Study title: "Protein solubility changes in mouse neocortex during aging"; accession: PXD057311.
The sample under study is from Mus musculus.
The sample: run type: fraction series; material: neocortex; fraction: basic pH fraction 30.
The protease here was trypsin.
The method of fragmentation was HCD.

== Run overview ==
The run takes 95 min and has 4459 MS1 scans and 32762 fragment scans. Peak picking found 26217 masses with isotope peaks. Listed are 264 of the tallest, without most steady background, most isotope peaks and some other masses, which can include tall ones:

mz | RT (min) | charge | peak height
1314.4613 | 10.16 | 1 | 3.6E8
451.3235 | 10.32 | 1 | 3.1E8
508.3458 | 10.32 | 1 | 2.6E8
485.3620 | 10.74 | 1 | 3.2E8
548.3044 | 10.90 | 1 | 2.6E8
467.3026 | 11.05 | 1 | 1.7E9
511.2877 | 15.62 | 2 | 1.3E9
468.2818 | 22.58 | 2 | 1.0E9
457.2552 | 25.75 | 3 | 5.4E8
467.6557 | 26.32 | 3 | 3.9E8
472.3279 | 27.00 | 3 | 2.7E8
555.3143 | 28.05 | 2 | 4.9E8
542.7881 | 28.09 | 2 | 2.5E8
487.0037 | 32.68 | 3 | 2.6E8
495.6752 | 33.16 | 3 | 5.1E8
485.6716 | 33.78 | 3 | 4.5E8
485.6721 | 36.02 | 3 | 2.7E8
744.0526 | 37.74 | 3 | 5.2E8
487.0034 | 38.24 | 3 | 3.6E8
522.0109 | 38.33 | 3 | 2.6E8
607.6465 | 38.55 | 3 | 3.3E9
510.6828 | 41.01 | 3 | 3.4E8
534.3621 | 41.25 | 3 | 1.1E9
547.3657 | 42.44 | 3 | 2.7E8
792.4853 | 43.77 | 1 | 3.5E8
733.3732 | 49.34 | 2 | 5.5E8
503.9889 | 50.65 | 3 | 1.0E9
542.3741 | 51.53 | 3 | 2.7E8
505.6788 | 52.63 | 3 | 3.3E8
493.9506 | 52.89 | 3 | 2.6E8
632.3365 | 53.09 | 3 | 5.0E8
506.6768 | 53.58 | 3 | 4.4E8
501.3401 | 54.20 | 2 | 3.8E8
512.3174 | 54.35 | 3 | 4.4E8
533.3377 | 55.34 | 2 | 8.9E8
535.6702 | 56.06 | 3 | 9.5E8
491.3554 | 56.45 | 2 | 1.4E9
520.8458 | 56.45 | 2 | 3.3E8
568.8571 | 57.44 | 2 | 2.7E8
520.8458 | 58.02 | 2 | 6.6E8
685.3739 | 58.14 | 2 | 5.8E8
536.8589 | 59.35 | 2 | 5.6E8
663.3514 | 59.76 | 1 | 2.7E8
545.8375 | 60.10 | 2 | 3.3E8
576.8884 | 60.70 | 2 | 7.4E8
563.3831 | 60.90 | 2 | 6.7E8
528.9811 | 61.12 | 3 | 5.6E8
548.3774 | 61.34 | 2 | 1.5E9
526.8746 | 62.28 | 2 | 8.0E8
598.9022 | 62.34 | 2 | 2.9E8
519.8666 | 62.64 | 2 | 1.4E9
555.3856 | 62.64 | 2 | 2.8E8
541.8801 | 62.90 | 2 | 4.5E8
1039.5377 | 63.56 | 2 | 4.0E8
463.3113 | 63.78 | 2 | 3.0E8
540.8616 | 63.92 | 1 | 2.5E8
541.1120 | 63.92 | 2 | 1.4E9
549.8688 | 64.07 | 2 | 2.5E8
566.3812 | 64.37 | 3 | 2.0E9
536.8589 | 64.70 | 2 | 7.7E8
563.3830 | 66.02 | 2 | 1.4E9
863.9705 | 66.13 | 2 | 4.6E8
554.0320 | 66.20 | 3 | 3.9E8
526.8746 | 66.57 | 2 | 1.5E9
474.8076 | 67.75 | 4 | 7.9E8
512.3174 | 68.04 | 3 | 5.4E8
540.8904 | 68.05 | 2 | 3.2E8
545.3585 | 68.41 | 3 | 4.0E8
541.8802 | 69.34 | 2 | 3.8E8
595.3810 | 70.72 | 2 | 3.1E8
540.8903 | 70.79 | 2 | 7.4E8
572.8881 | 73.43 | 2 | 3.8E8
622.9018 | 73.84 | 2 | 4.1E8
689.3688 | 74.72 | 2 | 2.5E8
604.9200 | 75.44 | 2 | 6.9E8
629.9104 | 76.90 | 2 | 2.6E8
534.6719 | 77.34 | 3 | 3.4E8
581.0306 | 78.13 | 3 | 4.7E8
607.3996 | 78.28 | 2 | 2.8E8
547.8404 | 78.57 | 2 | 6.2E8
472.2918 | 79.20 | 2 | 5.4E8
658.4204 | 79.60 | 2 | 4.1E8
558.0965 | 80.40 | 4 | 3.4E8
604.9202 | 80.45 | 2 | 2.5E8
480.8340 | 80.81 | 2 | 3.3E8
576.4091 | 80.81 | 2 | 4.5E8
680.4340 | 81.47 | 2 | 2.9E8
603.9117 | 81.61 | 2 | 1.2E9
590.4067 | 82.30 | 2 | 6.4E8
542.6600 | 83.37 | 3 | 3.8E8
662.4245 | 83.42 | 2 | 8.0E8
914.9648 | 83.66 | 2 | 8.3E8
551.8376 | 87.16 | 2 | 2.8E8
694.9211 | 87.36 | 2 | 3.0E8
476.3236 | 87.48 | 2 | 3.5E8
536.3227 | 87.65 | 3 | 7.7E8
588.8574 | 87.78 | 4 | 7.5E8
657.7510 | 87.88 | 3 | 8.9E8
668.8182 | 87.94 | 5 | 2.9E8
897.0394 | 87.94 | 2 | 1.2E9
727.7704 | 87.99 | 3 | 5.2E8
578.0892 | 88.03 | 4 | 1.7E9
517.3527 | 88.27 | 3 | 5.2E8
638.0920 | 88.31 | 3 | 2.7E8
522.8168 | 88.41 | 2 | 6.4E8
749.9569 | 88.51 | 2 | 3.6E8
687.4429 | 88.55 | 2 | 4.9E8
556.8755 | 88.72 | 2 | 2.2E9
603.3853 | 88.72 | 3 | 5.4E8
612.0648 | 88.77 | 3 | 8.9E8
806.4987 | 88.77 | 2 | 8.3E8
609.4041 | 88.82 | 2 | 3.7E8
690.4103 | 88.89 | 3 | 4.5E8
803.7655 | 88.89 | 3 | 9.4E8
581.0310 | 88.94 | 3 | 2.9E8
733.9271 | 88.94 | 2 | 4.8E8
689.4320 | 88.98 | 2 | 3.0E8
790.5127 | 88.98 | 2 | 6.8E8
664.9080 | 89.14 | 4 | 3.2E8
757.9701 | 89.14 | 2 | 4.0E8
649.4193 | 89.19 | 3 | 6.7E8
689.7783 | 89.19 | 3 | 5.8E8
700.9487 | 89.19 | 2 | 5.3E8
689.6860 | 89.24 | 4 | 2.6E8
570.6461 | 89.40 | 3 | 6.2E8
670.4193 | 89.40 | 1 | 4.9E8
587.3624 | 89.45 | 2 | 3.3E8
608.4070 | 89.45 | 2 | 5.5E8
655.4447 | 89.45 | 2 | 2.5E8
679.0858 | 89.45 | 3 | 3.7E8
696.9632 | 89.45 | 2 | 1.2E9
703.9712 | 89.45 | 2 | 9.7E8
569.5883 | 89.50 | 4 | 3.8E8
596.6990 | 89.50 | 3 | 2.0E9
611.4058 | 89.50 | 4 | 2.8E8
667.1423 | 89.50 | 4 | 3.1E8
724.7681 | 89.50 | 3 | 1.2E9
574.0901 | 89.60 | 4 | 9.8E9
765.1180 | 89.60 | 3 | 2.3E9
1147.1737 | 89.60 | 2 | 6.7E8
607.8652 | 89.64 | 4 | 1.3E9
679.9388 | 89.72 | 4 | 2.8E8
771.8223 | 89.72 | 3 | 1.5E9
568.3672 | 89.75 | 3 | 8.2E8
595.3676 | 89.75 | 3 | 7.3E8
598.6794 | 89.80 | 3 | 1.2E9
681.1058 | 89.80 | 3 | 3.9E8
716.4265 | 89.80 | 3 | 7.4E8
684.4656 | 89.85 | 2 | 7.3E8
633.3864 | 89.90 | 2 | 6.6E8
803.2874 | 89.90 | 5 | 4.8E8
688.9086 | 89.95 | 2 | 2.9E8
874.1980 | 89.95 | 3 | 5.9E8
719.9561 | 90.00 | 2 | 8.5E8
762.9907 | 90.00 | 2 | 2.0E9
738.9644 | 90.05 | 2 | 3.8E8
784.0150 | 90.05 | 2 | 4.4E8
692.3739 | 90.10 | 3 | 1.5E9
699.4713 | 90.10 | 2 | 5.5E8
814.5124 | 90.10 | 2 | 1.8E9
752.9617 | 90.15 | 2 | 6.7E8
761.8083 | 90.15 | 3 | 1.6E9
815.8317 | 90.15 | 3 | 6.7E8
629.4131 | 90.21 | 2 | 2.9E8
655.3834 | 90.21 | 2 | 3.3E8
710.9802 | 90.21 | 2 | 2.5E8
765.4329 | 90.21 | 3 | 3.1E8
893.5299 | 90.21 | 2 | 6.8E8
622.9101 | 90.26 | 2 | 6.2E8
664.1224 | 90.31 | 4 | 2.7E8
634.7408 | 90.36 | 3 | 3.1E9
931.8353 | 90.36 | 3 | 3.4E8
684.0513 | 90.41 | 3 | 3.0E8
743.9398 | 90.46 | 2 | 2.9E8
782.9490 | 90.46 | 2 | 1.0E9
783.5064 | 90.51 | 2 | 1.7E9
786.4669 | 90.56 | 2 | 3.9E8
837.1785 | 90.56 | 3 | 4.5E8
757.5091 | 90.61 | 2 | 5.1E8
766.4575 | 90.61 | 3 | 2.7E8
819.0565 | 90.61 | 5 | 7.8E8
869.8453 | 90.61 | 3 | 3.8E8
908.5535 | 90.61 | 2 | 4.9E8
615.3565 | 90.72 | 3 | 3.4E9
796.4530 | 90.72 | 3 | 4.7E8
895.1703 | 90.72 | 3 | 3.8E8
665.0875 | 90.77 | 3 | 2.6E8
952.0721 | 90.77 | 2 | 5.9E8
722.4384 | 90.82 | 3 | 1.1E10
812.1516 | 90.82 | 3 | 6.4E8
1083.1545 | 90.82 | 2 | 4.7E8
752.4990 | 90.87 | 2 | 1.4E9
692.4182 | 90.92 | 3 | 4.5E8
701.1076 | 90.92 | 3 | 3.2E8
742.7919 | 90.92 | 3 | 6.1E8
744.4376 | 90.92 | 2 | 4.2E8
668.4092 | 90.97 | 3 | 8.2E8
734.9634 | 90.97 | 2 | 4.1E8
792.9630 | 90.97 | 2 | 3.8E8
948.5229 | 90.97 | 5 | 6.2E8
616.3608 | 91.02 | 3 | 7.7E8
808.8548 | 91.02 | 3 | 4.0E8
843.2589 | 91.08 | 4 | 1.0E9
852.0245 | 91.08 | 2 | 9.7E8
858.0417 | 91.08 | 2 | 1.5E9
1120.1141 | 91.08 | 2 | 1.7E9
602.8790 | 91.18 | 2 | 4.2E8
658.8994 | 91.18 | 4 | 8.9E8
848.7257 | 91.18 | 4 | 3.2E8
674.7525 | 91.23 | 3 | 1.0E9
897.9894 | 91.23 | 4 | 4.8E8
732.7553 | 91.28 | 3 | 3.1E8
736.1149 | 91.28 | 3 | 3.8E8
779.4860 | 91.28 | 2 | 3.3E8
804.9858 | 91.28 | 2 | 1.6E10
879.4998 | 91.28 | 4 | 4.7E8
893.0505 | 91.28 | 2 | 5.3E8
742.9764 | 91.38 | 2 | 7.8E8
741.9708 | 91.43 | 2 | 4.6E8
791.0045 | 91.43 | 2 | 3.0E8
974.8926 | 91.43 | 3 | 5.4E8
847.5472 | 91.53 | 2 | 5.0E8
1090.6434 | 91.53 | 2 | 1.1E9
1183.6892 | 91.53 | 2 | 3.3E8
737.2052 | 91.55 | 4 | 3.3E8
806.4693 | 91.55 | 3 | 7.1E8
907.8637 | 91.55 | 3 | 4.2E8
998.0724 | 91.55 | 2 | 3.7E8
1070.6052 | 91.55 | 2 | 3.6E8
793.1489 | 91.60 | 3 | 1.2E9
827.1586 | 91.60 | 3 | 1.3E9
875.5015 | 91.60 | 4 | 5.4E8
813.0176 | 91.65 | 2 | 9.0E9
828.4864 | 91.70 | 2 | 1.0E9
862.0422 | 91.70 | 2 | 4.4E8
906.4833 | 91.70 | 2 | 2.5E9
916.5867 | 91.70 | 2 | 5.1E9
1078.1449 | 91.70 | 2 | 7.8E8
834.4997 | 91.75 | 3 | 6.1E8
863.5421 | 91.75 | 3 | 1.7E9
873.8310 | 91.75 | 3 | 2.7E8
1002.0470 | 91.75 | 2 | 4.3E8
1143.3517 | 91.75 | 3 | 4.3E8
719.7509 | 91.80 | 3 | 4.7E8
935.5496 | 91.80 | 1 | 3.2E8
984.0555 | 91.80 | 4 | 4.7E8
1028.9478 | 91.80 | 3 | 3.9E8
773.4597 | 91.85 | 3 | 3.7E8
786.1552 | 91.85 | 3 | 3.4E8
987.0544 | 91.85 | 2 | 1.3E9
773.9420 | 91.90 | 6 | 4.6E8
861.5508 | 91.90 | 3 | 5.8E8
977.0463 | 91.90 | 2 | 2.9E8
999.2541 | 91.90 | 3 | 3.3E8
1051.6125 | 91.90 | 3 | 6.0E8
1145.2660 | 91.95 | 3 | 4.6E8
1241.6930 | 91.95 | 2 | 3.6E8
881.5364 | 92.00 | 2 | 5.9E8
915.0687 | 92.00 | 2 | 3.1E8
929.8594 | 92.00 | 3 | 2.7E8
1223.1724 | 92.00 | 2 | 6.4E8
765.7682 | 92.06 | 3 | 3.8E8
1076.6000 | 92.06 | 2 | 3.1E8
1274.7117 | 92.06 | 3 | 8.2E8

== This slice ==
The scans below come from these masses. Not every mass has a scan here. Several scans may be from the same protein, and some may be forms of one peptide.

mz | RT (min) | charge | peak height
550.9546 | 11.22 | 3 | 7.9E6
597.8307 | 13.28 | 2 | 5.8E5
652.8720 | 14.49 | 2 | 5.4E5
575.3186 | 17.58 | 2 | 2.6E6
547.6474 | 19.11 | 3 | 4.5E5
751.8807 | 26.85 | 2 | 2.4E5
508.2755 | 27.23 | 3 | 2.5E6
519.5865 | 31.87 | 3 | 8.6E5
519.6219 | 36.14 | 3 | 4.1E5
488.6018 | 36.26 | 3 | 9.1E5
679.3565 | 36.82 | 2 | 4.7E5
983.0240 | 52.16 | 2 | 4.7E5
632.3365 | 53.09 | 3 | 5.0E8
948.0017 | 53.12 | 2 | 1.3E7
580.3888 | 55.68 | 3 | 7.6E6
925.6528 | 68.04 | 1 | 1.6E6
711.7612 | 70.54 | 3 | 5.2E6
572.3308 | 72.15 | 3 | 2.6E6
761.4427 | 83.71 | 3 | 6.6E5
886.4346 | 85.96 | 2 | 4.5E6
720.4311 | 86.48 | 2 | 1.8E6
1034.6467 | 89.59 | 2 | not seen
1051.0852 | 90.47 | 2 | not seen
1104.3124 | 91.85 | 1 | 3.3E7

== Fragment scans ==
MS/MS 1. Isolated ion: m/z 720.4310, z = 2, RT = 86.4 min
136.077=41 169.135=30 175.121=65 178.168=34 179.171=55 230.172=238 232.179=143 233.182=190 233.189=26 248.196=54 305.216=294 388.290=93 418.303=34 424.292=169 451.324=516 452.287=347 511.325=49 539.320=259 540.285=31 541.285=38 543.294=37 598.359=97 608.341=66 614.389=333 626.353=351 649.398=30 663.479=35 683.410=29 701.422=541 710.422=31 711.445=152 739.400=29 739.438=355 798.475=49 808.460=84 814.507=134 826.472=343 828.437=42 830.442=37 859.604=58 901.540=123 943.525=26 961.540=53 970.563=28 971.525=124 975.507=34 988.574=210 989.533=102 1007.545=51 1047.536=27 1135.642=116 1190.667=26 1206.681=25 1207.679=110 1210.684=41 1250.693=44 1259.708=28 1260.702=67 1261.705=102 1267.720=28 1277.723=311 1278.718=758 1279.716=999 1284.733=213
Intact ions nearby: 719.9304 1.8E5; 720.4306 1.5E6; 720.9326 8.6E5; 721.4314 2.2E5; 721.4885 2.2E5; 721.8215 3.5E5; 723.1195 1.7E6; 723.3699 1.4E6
Matches: {"(tmtpro)-FSSLSYK(tmtpro)": 0.99}
Source protein: Phosphoprotein associated with glycosphingolipid-enriched microdomains 1 (Pag1, Q3U1F9)
Peak labels: y3 at 701.42; y1 at 451.32; b4 at 739.44; b3 at 626.35; b1 at 452.29; b5 at 826.47; y2 at 614.39; whole tag at 305.22; b2 at 539.32; y6 at 988.57; a1 at 424.29; a4 at 711.45; y4 at 814.51; b6-H2O at 971.53; y5 at 901.54; b6 at 989.53; a3 at 598.36; b5-H2O at 808.46; b3-H2O at 608.34; a6 at 961.54; a5 at 798.48; a2 at 511.33; Y immonium at 136.08; y3-H2O at 683.41; y6-H2O at 970.56

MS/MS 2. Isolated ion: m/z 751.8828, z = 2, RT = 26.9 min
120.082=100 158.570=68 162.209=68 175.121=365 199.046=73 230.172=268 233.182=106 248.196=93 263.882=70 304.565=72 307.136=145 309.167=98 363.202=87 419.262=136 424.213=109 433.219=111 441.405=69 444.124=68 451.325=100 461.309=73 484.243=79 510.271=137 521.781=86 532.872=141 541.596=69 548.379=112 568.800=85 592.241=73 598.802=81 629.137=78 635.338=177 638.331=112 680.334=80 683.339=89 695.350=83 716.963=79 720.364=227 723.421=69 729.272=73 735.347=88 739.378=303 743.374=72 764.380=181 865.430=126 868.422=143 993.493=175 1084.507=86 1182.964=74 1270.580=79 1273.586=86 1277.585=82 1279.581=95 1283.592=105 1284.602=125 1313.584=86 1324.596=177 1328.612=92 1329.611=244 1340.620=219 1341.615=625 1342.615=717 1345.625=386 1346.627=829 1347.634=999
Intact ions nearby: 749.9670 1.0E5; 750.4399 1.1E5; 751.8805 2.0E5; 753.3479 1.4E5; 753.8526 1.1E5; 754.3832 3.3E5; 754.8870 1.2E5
Matches: {"(tmtpro)-NSEETQFSTR": 0.99}
Source protein: Cell growth regulator with RING finger domain protein 1 (Cgrrf1, Q8BMJ7)
Peak labels: y1 at 175.12; y6 at 739.38; b4 at 764.38; b3 at 635.34; b6 at 993.49; y7 at 868.42; y4 at 510.27; b1 at 419.26; b5 at 865.43; y5 at 638.33; F immonium at 120.08; y3 at 363.20; y9 at 1084.51; parent-NH3++ at 743.37

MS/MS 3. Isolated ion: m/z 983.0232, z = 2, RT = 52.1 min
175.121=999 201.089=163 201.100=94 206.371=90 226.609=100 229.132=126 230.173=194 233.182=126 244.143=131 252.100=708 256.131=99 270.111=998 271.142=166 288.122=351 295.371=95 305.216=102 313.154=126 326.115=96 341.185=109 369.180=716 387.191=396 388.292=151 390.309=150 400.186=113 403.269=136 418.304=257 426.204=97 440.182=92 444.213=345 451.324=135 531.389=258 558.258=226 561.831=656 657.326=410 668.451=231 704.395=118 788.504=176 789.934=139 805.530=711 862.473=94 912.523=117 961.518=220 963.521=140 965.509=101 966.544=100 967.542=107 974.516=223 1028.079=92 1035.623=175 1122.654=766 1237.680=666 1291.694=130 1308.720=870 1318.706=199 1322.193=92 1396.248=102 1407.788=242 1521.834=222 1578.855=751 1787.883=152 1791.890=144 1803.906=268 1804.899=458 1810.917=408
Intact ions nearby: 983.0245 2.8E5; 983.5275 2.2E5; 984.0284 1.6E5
Matches: {"(ac)-ASSVGNVADSTEPTK(tmtpro)R": 0.99}
Source protein: UDP-N-acetylglucosamine--peptide N-acetylglucosaminyltransferase 110 kDa subunit (Ogt, Q8CGY8)
Peak labels: y1 at 175.12; b3-H2O at 270.11; y9 at 1308.72; y7 at 1122.65; y12 at 1578.86; b4-H2O at 369.18; y4 at 805.53; y8 at 1237.68; b7 at 657.33; b4 at 387.19; b3 at 288.12; b5 at 444.21; y10 at 1407.79; b6 at 558.26; parent-NH3++ at 974.52; y11 at 1521.83; y4-NH3 at 788.50; y6 at 1035.62; internal VGN at 271.14; b2 at 201.09; y12++ at 789.93; y9-NH3 at 1291.69; y10++ at 704.40; internal NVAD at 400.19; whole tag at 305.22; b5-H2O at 426.20

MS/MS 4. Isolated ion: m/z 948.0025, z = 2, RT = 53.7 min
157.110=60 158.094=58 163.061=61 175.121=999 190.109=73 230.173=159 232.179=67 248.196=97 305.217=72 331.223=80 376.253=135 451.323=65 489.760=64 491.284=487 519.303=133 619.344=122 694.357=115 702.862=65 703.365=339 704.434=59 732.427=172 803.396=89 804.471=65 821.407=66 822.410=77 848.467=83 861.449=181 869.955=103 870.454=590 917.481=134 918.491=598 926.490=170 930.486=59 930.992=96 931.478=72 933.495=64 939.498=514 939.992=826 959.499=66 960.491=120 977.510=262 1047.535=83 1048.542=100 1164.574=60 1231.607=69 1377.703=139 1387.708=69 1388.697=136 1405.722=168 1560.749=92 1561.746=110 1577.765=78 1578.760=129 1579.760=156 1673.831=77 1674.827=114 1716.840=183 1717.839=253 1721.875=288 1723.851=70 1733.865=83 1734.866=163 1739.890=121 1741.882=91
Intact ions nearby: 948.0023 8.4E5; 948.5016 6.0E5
Matches: {"(tmtpro)-ADQLADESLESTRR": 0.99}
Source protein: Synaptosomal-associated protein 25 (Snap25, P60879)
Peak labels: y1 at 175.12; b6 at 918.49; b2 at 491.28; y8 at 977.51; b4 at 732.43; b1 at 376.25; y4 at 519.30; b3 at 619.34; y8-NH3 at 960.49; b7 isotope at 1048.54; b7 at 1047.54; y7 at 848.47; y2 at 331.22; whole tag at 305.22; y8-H2O at 959.50; y12++ at 702.86; y1-H2O at 157.11; a4 at 704.43; y1-NH3 at 158.09

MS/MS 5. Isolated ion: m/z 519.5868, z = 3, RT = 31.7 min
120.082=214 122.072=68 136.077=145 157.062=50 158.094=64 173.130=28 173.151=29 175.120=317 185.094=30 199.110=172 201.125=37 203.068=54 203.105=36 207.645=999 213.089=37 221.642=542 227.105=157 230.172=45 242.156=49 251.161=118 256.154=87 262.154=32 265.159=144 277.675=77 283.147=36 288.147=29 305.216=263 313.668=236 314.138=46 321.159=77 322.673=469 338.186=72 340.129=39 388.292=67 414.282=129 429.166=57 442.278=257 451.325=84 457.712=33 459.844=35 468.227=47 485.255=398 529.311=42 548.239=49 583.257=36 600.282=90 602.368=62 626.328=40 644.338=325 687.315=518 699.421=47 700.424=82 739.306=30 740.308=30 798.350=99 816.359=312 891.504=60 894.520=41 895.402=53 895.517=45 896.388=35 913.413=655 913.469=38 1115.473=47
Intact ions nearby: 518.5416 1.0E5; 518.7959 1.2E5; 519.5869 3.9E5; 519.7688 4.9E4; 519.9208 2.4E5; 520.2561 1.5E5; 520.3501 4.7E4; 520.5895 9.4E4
Matches: {"(tmtpro)-HSDPESDFYR": 0.99}
Source protein: STAGA complex 65 subunit gamma (Supt7l, Q9CZV5)
Peak labels: y7 at 913.41; b1++ at 221.64; y5 at 687.32; b3++ at 322.67; y3 at 485.26; b3 at 644.34; y1 at 175.12; y6 at 816.36; whole tag at 305.22; b1 at 442.28; b3-H2O++ at 313.67; F immonium at 120.08; internal PE-CO at 199.11; internal PE at 227.11; Y immonium at 136.08; b2++ at 265.16; a1 at 414.28; y6-H2O at 798.35; y4 at 600.28; b2-H2O++ at 256.15; y2-NH3 at 321.16; y2 at 338.19; y1-NH3 at 158.09; internal SDPE at 429.17; internal SD at 203.07; y7-H2O at 895.40; y9 at 1115.47; y3-NH3 at 468.23; internal PES at 314.14; b2 at 529.31; b3-H2O at 626.33; internal DP at 213.09; y4-NH3 at 583.26; y7-NH3 at 896.39; internal DP-CO at 185.09

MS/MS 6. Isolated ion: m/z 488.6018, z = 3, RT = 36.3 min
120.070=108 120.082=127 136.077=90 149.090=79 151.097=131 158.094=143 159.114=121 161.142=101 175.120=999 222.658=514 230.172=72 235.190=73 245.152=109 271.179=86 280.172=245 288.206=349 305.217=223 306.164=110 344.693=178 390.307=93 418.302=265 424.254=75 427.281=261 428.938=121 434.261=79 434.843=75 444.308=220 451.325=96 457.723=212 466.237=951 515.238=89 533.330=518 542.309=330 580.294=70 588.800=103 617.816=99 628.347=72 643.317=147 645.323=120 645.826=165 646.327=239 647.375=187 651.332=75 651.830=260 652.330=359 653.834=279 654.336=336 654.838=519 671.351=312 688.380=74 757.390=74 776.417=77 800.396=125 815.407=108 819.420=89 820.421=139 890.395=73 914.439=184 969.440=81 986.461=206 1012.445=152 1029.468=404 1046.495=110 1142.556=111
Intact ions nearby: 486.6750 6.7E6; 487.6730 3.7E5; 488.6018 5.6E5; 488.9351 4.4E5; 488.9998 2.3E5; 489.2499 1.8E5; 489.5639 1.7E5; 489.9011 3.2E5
Matches: {"(tmtpro)-LDNEEDRLR": 0.99}
Source protein: G protein-coupled receptor kinase 3 (Grk3, Q3UYH7)
Peak labels: y1 at 175.12; y7++ at 466.24; b2 at 533.33; y3++ at 222.66; y8-NH3 at 1029.47; y2 at 288.21; y4-NH3 at 542.31; y5-NH3 at 671.35; b1 at 418.30; y3-NH3 at 427.28; y4++ at 280.17; whole tag at 305.22; y3 at 444.31; y7-NH3++ at 457.72; b3 at 647.38; y7-NH3 at 914.44; y5++ at 344.69; y1-NH3 at 158.09; y6-NH3 at 800.40; y8 at 1046.50; b7++ at 588.80; a1 at 390.31; y8-NH3++ at 515.24; y2-NH3 at 271.18; b4 at 776.42; y5 at 688.38

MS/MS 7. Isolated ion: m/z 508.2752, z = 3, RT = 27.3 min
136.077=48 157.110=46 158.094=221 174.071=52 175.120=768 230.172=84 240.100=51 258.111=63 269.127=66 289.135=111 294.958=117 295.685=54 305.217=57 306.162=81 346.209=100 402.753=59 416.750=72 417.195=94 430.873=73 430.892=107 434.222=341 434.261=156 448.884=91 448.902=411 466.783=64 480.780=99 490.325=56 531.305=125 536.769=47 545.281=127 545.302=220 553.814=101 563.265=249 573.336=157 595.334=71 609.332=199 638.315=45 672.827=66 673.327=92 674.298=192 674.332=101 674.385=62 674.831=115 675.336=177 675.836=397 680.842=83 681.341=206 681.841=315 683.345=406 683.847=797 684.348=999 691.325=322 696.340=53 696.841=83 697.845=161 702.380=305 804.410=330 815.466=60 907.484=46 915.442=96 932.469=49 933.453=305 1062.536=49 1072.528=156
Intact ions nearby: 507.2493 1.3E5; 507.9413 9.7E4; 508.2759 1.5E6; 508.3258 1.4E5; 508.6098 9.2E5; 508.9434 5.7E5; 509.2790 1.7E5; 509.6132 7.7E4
Matches: {"(tmtpro)-ERELQEQMR": 0.99}
Source protein: Golgin subfamily A member 4 (Golga4, Q91VW5)
Peak labels: y1 at 175.12; y3 at 434.22; y6 at 804.41; y5 at 691.33; y7 at 933.45; b3-NH3 at 702.38; y4 at 563.27; y1-NH3 at 158.09; b6++ at 545.30; b7++ at 609.33; y5-NH3 at 674.30; b2-NH3 at 573.34; b1 at 434.26; y8-NH3 at 1072.53; y8++ at 545.28; y2-NH3 at 289.14; b5++ at 480.78; y7-H2O at 915.44; y3-NH3 at 417.20; y2 at 306.16; b4++ at 416.75; internal QE at 258.11; b4-NH3 at 815.47; whole tag at 305.22; b2++ at 295.69; internal QE-H2O at 240.10; y8-NH3++ at 536.77; y1-H2O at 157.11

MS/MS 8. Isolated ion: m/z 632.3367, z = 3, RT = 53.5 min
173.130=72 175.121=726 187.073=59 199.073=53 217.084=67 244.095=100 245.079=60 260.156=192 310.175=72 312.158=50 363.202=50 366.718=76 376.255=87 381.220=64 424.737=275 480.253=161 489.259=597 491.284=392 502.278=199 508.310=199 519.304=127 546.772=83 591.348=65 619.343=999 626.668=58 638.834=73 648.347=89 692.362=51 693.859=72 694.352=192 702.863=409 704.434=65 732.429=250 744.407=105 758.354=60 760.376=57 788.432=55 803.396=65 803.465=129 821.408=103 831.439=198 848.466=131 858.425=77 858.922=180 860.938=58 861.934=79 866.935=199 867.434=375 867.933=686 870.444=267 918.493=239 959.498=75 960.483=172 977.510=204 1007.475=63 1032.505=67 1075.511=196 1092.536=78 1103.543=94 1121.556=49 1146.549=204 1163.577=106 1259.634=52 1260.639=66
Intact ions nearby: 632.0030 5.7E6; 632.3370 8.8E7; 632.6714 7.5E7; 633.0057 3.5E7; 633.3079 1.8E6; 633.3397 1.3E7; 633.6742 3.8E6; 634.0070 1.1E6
The same neutral mass as scan 4, at another charge and at about the same time. Recurring here: that scan's b3, b4, b6, y1, y4, y7, y8 and y12++.
Matches: {"(tmtpro)-ADQLADESLESTRR": 0.99}
Source protein: Synaptosomal-associated protein 25 (Snap25, P60879)
Peak labels: b3 at 619.34; y1 at 175.12; y8++ at 489.26; y12++ at 702.86; b2 at 491.28; y7++ at 424.74; b4 at 732.43; b6 at 918.49; y8 at 977.51; y10-NH3 at 1146.55; y4-NH3 at 502.28; y7-NH3 at 831.44; y9-NH3 at 1075.51; y4++ at 260.16; y12-NH3++ at 694.35; y8-NH3 at 960.48; y8-H2O++ at 480.25; y7 at 848.47; b5 at 803.47; y4 at 519.30; y10 at 1163.58; y6-NH3 at 744.41; internal DQ at 244.10; y5 at 648.35; b1 at 376.26; y9++ at 546.77; y9 at 1092.54; y8-H2O at 959.50; y11++ at 638.83; y12-H2O++ at 693.86; internal ES at 217.08; y11-NH3 isotope at 1260.64; a3 at 591.35; a4 at 704.43; y6++ at 381.22; internal DE at 245.08; internal AD at 187.07; b13++ at 860.94; y13++ at 760.38; internal ES-H2O at 199.07; y11-NH3 at 1259.63

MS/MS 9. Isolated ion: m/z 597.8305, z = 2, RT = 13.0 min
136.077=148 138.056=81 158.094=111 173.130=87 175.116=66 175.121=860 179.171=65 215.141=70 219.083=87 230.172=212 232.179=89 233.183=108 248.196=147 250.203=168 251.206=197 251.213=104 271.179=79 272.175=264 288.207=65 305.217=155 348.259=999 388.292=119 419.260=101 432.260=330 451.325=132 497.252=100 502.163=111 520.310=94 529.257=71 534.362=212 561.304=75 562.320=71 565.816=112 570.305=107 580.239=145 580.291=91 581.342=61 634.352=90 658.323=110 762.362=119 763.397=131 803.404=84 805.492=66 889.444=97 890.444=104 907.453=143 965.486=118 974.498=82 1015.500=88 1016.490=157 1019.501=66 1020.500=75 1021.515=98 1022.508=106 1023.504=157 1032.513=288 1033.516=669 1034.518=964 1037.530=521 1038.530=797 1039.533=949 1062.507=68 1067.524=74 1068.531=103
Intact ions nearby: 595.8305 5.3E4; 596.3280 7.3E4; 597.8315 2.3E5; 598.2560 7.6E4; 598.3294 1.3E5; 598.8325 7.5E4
Matches: {"(tmtpro)-SQNEGSIR": 0.99}
Source protein: MAGE family member E2 (Magee2, Q52KG3)
Peak labels: y1 at 175.12; y4 at 432.26; whole tag at 305.22; b6 at 907.45; b4 at 763.40; y1-NH3 at 158.09; y6-NH3 at 658.32; b6-H2O isotope at 890.44; b6-H2O at 889.44; b2 at 520.31; b3 at 634.35; y7 at 803.40; y2-NH3 at 271.18; y5 at 561.30; y2 at 288.21

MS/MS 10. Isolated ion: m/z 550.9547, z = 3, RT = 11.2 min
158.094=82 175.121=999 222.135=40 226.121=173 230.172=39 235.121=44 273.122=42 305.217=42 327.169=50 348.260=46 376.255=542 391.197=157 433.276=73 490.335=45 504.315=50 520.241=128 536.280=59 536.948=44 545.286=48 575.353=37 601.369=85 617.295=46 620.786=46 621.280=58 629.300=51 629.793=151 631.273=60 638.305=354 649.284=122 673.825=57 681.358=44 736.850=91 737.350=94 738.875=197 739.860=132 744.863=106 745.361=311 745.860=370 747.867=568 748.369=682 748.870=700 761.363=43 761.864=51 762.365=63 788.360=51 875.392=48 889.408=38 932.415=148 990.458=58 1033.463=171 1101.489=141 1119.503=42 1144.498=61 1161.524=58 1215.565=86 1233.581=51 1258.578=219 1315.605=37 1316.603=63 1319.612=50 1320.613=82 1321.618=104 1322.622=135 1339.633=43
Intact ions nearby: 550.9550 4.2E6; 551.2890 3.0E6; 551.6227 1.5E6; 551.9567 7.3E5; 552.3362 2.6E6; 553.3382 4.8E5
Matches: {"(tmtpro)-APQTGSREETDR": 0.99}
Source protein: Wolframin (Wfs1, P56695)
Peak labels: y1 at 175.12; b1 at 376.26; y11++ at 638.31; y11-NH3 at 1258.58; b11++ at 738.88; internal PQ at 226.12; y9-NH3 at 1033.46; y3 at 391.20; y11-NH3++ at 629.79; y8-NH3 at 932.42; y4 at 520.24; y5 at 649.28; b3 at 601.37; y1-NH3 at 158.09; y5-H2O at 631.27; y10-NH3 at 1161.52; y6-NH3 at 788.36; y11-H2O++ at 629.30; internal PQT at 327.17; y7-NH3 at 875.39; a1 at 348.26; b10++ at 681.36; y2-NH3 at 273.12; whole tag at 305.22

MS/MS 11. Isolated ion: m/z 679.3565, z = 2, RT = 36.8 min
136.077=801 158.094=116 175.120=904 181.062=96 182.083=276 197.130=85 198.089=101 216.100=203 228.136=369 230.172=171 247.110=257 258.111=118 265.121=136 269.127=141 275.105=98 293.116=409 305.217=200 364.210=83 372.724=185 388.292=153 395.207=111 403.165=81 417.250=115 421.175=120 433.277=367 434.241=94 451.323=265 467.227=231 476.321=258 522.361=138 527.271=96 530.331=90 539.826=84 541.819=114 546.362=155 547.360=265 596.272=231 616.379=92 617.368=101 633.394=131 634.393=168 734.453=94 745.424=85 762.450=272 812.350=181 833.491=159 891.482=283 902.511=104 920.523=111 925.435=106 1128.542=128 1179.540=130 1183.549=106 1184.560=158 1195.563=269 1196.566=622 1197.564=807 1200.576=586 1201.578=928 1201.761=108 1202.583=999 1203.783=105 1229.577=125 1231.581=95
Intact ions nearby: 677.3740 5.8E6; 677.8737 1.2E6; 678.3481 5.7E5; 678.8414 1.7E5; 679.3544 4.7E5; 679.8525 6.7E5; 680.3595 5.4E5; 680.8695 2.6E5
Matches: {"(tmtpro)-QLSEEYER": 0.99}
Source protein: STAGA complex 65 subunit gamma (Supt7l, Q9CZV5)
Peak labels: y1 at 175.12; Y immonium at 136.08; b1 at 433.28; b5 at 891.48; y4 at 596.27; y3 at 467.23; whole tag at 305.22; y6 at 812.35; b2 at 546.36; b3 at 633.39; y1-NH3 at 158.09; y7 at 925.44

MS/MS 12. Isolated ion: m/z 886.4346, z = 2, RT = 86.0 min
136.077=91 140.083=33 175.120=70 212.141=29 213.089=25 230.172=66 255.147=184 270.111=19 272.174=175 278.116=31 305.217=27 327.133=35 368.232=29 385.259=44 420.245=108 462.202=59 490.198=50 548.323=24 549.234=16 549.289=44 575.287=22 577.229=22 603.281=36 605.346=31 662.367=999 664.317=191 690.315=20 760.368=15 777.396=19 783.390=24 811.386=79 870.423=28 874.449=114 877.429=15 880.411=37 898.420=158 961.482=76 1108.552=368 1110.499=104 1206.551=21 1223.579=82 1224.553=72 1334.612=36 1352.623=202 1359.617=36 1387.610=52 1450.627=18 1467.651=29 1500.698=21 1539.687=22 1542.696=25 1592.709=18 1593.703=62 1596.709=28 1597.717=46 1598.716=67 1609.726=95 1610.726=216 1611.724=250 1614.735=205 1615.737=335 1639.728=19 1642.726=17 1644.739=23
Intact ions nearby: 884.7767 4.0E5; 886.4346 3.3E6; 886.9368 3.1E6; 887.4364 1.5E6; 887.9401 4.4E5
Matches: {"(tmtpro)-DEDFSPDGGYIPR": 0.99}
Source protein: Thioredoxin domain-containing protein 12 (Txndc12, Q9CQU0)
Peak labels: y6 at 662.37; y10 at 1108.55; y12 at 1352.62; b3 at 664.32; y2-NH3 at 255.15; y2 at 272.17; b5 at 898.42; y8 at 874.45; b1 at 420.25; b7 at 1110.50; Y immonium at 136.08; y11 at 1223.58; b4 at 811.39; y9 at 961.48; b9 at 1224.55; y1 at 175.12; b10 at 1387.61; internal PDGGY at 490.20; y3 at 385.26; b2 at 549.29; b5-H2O at 880.41; a10 at 1359.62; internal PDGGYI at 603.28; y12-H2O at 1334.61; internal PDGG at 327.13; internal GGY at 278.12; y5 at 605.35; y3-NH3 at 368.23; a5 at 870.42; whole tag at 305.22; internal PD at 213.09; a4 at 783.39; y4 at 548.32; y11-NH3 at 1206.55; b11 at 1500.70; y7 at 777.40; internal PDG at 270.11; y7-NH3 at 760.37; parent-H2O++ at 877.43

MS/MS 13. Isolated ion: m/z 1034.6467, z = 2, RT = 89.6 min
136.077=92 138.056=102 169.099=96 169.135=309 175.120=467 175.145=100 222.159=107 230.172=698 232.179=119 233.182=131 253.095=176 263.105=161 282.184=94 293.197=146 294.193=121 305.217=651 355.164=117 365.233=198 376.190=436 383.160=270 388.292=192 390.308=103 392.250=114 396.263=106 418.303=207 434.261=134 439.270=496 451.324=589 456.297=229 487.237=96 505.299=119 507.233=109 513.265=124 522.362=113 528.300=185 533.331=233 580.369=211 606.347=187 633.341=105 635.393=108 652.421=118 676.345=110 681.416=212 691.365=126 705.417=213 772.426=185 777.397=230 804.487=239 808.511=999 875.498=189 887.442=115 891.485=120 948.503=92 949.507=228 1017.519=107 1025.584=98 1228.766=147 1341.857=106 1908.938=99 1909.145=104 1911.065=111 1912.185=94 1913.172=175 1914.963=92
Matches: {"(tmtpro)-SK(tmtpro)GIAYIEFK(tmtpro)": 0.40}
Source protein: Nucleolin (Ncl, P09405), if the peptide is right
Peak labels: whole tag at 305.22; y1 at 451.32; b6 at 1228.77; b1 at 392.25; b7 at 1341.86; Y immonium at 136.08

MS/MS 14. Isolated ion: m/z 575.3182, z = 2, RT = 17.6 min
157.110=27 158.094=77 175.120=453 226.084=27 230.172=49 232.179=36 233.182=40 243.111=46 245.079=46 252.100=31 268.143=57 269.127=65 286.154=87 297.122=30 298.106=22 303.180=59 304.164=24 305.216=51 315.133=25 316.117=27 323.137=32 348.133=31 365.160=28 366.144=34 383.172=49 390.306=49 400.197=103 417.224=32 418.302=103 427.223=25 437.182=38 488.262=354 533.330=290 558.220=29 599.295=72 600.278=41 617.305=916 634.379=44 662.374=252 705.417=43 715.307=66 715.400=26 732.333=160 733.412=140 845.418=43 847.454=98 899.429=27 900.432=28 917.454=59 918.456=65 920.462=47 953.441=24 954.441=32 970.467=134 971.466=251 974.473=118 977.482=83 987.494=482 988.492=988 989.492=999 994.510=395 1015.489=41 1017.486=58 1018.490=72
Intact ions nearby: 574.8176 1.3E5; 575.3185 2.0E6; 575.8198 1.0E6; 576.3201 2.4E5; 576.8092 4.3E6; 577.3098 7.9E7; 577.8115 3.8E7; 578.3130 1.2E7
Matches: {"(tmtpro)-IDEANQR": 0.99}
Source protein: Synaptosomal-associated protein 25 (Snap25, P60879)
Peak labels: y5 at 617.31; y1 at 175.12; y4 at 488.26; b2 at 533.33; b3 at 662.37; y6 at 732.33; b4 at 733.41; b1 at 418.30; y3-NH3 at 400.20; b5 at 847.45; y2-NH3 at 286.15; y1-NH3 at 158.09; y5-H2O at 599.30; y6-NH3 at 715.31; y2 at 303.18; whole tag at 305.22; a1 at 390.31; internal DE at 245.08; internal NQ at 243.11; a3 at 634.38; a4 at 705.42; y5-NH3 at 600.28; y3 at 417.22; internal EAN-H2O at 297.12; internal DEA at 316.12; y1-H2O at 157.11; b4-H2O at 715.40; internal EAN at 315.13; internal DEA-H2O at 298.11

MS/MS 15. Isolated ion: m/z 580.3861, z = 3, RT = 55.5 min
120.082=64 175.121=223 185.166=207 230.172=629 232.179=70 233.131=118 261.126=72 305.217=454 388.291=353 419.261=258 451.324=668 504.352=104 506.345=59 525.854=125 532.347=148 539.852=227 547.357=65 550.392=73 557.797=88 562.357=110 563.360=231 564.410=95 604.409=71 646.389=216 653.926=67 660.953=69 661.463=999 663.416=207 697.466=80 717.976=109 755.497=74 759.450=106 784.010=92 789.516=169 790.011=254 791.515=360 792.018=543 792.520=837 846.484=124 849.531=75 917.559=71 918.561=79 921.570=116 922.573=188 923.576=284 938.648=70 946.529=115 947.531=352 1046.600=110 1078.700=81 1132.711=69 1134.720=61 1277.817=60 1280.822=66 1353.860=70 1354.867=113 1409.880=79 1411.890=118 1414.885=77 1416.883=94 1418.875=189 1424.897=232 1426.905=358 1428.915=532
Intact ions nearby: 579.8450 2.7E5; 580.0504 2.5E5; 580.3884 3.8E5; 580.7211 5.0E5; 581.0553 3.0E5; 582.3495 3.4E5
Matches: {"(tmtpro)-NLNK(tmtpro)PIK(tmtpro)": 0.75, "(tmtpro)-NINK(tmtpro)PLK(tmtpro)": 0.10}
Mass alone cannot separate the I and L versions.
Source protein: OTU domain-containing protein 4 (Otud4, B2RRE7) (or a close relative)
Peak labels (first sequence): y3 at 661.46; y1 at 451.32; whole tag at 305.22; b1 at 419.26; b4++ at 539.85; b3 at 646.39; b2 at 532.35; a2 at 504.35; y2 at 564.41; b4 at 1078.70; y5++ at 604.41; y6++ at 660.95

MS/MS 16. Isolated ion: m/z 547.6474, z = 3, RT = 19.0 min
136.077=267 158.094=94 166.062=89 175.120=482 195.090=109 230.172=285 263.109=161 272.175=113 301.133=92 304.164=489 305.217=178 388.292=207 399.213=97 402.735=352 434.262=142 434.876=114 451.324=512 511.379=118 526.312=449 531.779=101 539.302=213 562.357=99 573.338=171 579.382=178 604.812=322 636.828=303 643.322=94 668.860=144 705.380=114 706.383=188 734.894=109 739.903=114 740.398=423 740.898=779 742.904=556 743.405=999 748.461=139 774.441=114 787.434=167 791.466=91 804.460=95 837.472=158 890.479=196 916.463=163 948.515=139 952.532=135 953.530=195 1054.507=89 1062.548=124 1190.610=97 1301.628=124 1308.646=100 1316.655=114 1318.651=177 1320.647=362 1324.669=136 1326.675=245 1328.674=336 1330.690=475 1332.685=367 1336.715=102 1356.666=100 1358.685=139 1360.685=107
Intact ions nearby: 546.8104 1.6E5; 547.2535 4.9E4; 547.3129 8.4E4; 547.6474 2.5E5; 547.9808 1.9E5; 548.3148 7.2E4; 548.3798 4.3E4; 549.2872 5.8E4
Matches: {"(tmtpro)-ERVDEEQK(tmtpro)": 0.95}
Source protein: Secretogranin-2 (Scg2, Q03517)
Peak labels: y1 at 451.32; b4++ at 402.74; whole tag at 305.22; y2 at 579.38; b2-NH3 at 573.34; b4-NH3 at 787.43; y4 at 837.47; b1 at 434.26; b6 at 1062.55; b6++ at 531.78; y2-NH3 at 562.36; b7 at 1190.61; b4 at 804.46

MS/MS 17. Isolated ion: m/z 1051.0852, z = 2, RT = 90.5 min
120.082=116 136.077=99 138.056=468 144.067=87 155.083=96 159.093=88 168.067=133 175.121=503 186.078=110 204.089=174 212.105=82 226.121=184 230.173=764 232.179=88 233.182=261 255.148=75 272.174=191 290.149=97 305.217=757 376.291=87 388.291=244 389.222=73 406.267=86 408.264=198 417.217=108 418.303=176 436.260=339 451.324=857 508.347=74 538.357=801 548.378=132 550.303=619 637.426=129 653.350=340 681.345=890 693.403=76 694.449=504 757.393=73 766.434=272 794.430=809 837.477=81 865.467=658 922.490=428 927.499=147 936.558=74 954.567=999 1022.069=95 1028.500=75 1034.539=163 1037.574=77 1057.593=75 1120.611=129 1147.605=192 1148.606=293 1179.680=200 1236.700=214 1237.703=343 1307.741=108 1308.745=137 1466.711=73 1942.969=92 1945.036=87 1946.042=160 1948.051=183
Matches: {"(tmtpro)-MNMLAGPQPYGVSK(tmtpro)": 0.99}
Source protein: 182 kDa tankyrase-1-binding protein (Tnks1bp1, P58871)
Peak labels: y6 at 954.57; b3 at 681.35; y1 at 451.32; b4 at 794.43; y2 at 538.36; whole tag at 305.22; b5 at 865.47; b2 at 550.30; y4 at 694.45; b6 at 922.49; a3 at 653.35; b1 at 436.26; a4 at 766.43; y9 at 1236.70; y8 at 1179.68; a1 at 408.26; b8 at 1147.61; internal PQ at 226.12; y10 isotope at 1308.75; y3 at 637.43; y10 at 1307.74; internal PYGV at 417.22; Y immonium at 136.08; internal GP at 155.08; a5 at 837.48; y6-H2O at 936.56

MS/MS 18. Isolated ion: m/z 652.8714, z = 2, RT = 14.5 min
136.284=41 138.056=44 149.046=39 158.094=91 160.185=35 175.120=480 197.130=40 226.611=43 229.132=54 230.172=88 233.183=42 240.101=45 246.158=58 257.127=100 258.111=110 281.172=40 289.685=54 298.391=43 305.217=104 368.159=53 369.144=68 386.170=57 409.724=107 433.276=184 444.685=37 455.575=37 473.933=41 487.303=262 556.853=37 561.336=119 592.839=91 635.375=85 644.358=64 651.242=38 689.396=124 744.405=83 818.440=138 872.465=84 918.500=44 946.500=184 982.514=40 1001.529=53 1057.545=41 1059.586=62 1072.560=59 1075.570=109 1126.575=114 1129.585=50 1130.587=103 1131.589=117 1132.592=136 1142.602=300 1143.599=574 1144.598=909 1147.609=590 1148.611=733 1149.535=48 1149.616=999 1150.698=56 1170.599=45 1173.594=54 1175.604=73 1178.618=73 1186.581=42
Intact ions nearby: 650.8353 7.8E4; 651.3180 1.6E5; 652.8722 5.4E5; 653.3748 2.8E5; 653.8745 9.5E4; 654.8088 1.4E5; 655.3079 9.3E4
Matches: {"(tmtpro)-QQQEQIAR": 0.99}
Source protein: Transcription factor SOX-5 (Sox5, P35710) (or a close relative)
Peak labels: y1 at 175.12; y4 at 487.30; b1 at 433.28; b5 at 946.50; b4 at 818.44; b3 at 689.40; b2 at 561.34; whole tag at 305.22; y1-NH3 at 158.09; y7 at 872.47; y6 at 744.41; parent-NH3++ at 644.36; b6 at 1059.59; y2 at 246.16; internal QQE at 386.17; y2-NH3 at 229.13; internal QQE-H2O at 368.16; a5 at 918.50

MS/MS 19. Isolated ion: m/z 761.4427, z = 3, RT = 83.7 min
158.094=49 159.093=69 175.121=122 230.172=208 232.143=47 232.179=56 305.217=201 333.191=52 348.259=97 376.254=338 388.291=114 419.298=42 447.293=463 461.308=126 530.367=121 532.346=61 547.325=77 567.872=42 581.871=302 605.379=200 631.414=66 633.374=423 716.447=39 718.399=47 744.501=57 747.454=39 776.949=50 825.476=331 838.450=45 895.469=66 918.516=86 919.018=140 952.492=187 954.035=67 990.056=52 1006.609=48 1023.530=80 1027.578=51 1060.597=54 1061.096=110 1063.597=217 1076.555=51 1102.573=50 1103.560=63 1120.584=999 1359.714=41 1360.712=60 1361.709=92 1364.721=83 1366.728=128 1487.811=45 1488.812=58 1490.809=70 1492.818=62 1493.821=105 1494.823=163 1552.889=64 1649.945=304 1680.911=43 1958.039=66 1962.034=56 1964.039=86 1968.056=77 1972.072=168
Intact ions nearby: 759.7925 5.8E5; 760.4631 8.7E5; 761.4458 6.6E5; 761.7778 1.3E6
Matches: {"(tmtpro)-AAWPK(tmtpro)PAGGYQTITGR": 0.99}
Source protein: E3 ubiquitin-protein ligase Praja-2 (Pja2, Q80U04)
Peak labels: y11 at 1120.58; b2 at 447.29; b3 at 633.37; b1 at 376.25; y13++ at 825.48; y13 at 1649.95; b5++ at 581.87; whole tag at 305.22; a3 at 605.38; y9 at 952.49; b12++ at 919.02; y1 at 175.12; internal PK(tmtpro) at 530.37; a1 at 348.26; y14++ at 918.52; y10 at 1023.53; y5 at 547.33; W immonium at 159.09; y15++ at 954.04; y8 at 895.47; y12 at 1552.89; y11-NH3 at 1103.56; y3 at 333.19; y11-H2O at 1102.57; y12++ at 776.95; y1-NH3 at 158.09; y2 at 232.14; y7 at 838.45; a2 at 419.30; internal WPK(tmtpro) at 716.45

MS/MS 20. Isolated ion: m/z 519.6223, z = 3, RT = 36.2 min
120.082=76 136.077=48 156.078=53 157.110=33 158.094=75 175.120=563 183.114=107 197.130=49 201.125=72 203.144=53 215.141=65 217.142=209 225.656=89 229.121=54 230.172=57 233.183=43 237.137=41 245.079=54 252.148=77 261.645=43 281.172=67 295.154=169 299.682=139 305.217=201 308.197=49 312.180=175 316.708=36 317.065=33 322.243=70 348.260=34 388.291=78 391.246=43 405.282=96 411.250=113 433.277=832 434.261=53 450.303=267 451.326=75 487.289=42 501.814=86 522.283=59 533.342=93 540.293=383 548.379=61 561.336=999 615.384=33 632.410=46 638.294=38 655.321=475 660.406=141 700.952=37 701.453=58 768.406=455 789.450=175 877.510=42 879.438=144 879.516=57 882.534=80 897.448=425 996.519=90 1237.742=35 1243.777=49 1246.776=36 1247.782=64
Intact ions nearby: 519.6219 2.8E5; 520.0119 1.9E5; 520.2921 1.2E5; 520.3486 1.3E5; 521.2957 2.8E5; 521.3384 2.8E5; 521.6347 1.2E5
Matches: {"(tmtpro)-QQVELDEVHR": 0.99}
Source protein: Centrosomal protein of 131 kDa (Cep131, Q62036)
Peak labels: b2 at 561.34; b1 at 433.28; y1 at 175.12; y5 at 655.32; y6 at 768.41; y7 at 897.45; y4 at 540.29; whole tag at 305.22; y2 at 312.18; b4 at 789.45; y2-NH3 at 295.15; y7-H2O at 879.44; b3 at 660.41; y3 at 411.25; a1 at 405.28; a2 at 533.34; y8 at 996.52; y1-NH3 at 158.09; internal VE-CO at 201.13; y4-H2O at 522.28; internal VE at 229.12; internal DE at 245.08; a3 at 632.41; y4-H2O++ at 261.65; internal VH at 237.14; y5-NH3 at 638.29; y1-H2O at 157.11

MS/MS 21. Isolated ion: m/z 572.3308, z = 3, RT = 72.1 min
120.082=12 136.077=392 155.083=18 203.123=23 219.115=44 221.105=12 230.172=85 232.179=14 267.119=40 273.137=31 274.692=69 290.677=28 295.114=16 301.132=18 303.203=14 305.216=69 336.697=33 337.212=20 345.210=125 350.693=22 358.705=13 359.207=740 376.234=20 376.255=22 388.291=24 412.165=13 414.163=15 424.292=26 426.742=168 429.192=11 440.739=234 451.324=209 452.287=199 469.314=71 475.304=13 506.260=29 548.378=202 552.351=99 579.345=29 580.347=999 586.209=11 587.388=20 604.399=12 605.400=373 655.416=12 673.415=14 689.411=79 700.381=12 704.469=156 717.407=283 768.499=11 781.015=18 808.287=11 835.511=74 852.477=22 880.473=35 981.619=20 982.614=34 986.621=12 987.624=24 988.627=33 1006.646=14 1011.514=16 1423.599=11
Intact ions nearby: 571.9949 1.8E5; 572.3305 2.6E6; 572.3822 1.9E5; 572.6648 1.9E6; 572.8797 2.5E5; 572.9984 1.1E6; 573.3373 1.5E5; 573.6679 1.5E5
Matches: {"(tmtpro)-FQHYMVGPK(tmtpro)": 0.99}
Source protein: Indolethylamine N-methyltransferase (Inmt, P40936)
Peak labels: b2 at 580.35; b3++ at 359.21; Y immonium at 136.08; y3 at 605.40; b3 at 717.41; b4++ at 440.74; y1 at 451.32; y2 at 548.38; b1 at 452.29; y4 at 704.47; a2 at 552.35; a3 at 689.41; y5 at 835.51; whole tag at 305.22; y2++ at 274.69; internal YM-CO at 267.12; b4 at 880.47; internal HY-CO at 273.14; b5++ at 506.26; a1 at 424.29; a4 at 852.48; b3-NH3++ at 350.69; y3-H2O at 587.39; internal GP at 155.08; internal HY at 301.13; internal YM at 295.11; b5 at 1011.51; y3++ at 303.20; F immonium at 120.08; b3-NH3 at 700.38; internal QHY at 429.19

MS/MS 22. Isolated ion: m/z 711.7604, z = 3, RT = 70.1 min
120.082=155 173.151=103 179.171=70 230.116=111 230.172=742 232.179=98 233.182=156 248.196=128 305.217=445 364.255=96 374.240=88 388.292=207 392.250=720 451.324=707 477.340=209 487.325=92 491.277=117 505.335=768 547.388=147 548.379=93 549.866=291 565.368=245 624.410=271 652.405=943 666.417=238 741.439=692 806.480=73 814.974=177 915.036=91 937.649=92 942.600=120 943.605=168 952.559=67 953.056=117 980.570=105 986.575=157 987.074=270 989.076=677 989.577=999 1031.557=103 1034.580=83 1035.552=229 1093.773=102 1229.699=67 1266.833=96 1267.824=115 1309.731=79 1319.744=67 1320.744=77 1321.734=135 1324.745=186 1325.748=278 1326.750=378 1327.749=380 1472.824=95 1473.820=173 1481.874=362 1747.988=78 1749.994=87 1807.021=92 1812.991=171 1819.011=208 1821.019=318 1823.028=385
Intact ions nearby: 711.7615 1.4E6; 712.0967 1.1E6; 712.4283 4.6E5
Matches: {"(tmtpro)-SIFPGGGDK(tmtpro)TNK(tmtpro)": 0.99}
Source protein: Serine/threonine-protein kinase PAK 3 (Pak3, Q61036)
Peak labels: b3 at 652.41; b2 at 505.34; b1 at 392.25; y1 at 451.32; y9++ at 741.44; whole tag at 305.22; y9 at 1481.87; y4++ at 549.87; a3 at 624.41; y2 at 565.37; y3 at 666.42; b8 at 1035.55; a2 at 477.34; y10++ at 814.97; F immonium at 120.08; a1 at 364.26; b2-H2O at 487.33; b5 at 806.48

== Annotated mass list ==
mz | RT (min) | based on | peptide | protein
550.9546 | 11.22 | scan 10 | (tmtpro)-APQTGSREETDR | Wfs1
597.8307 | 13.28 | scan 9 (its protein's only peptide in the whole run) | (tmtpro)-SQNEGSIR | Magee2 (rests on one peptide)
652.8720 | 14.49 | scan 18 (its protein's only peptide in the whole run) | (tmtpro)-QQQEQIAR | Sox5 (or a close relative) (rests on one peptide)
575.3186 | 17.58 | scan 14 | (tmtpro)-IDEANQR | Snap25
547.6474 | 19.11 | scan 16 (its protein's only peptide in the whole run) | (tmtpro)-ERVDEEQK(tmtpro) | Scg2 (rests on one peptide)
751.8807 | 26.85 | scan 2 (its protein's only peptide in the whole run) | (tmtpro)-NSEETQFSTR | Cgrrf1 (rests on one peptide)
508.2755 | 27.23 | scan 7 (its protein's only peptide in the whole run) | (tmtpro)-ERELQEQMR | Golga4 (rests on one peptide)
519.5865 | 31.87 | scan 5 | (tmtpro)-HSDPESDFYR | Supt7l
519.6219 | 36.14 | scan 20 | (tmtpro)-QQVELDEVHR | Cep131
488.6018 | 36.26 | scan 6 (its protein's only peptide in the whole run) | (tmtpro)-LDNEEDRLR | Grk3 (rests on one peptide)
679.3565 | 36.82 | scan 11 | (tmtpro)-QLSEEYER | Supt7l
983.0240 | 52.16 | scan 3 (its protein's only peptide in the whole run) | (ac)-ASSVGNVADSTEPTK(tmtpro)R | Ogt (rests on one peptide)
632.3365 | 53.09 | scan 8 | (tmtpro)-ADQLADESLESTRR | Snap25
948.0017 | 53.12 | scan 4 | (tmtpro)-ADQLADESLESTRR | Snap25
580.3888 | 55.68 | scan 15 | (tmtpro)-NLNK(tmtpro)PIK(tmtpro) (I or L uncertain) | Otud4 (or a close relative)
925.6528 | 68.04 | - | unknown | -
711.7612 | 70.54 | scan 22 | (tmtpro)-SIFPGGGDK(tmtpro)TNK(tmtpro) | Pak3
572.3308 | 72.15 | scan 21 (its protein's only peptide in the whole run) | (tmtpro)-FQHYMVGPK(tmtpro) | Inmt (rests on one peptide)
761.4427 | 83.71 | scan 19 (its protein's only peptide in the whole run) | (tmtpro)-AAWPK(tmtpro)PAGGYQTITGR | Pja2 (rests on one peptide)
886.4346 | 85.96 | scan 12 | (tmtpro)-DEDFSPDGGYIPR | Txndc12
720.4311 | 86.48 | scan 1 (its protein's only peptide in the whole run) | (tmtpro)-FSSLSYK(tmtpro) | Pag1 (rests on one peptide)
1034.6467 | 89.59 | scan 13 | (tmtpro)-SK(tmtpro)GIAYIEFK(tmtpro) (only a guess) | Ncl, if the peptide is right
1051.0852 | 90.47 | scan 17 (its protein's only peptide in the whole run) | (tmtpro)-MNMLAGPQPYGVSK(tmtpro) | Tnks1bp1 (rests on one peptide)
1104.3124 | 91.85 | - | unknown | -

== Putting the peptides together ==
- Scans 4, 8 and 14: 2 peptides of Synaptosomal-associated protein 25 (Snap25, P60879). These scans cover residues 18-31 and 192-198 of its 206 residues.
- Scans 5 and 11: 2 peptides of STAGA complex 65 subunit gamma (Supt7l, Q9CZV5). These scans cover residues 129-138 and 250-257 of its 412 residues.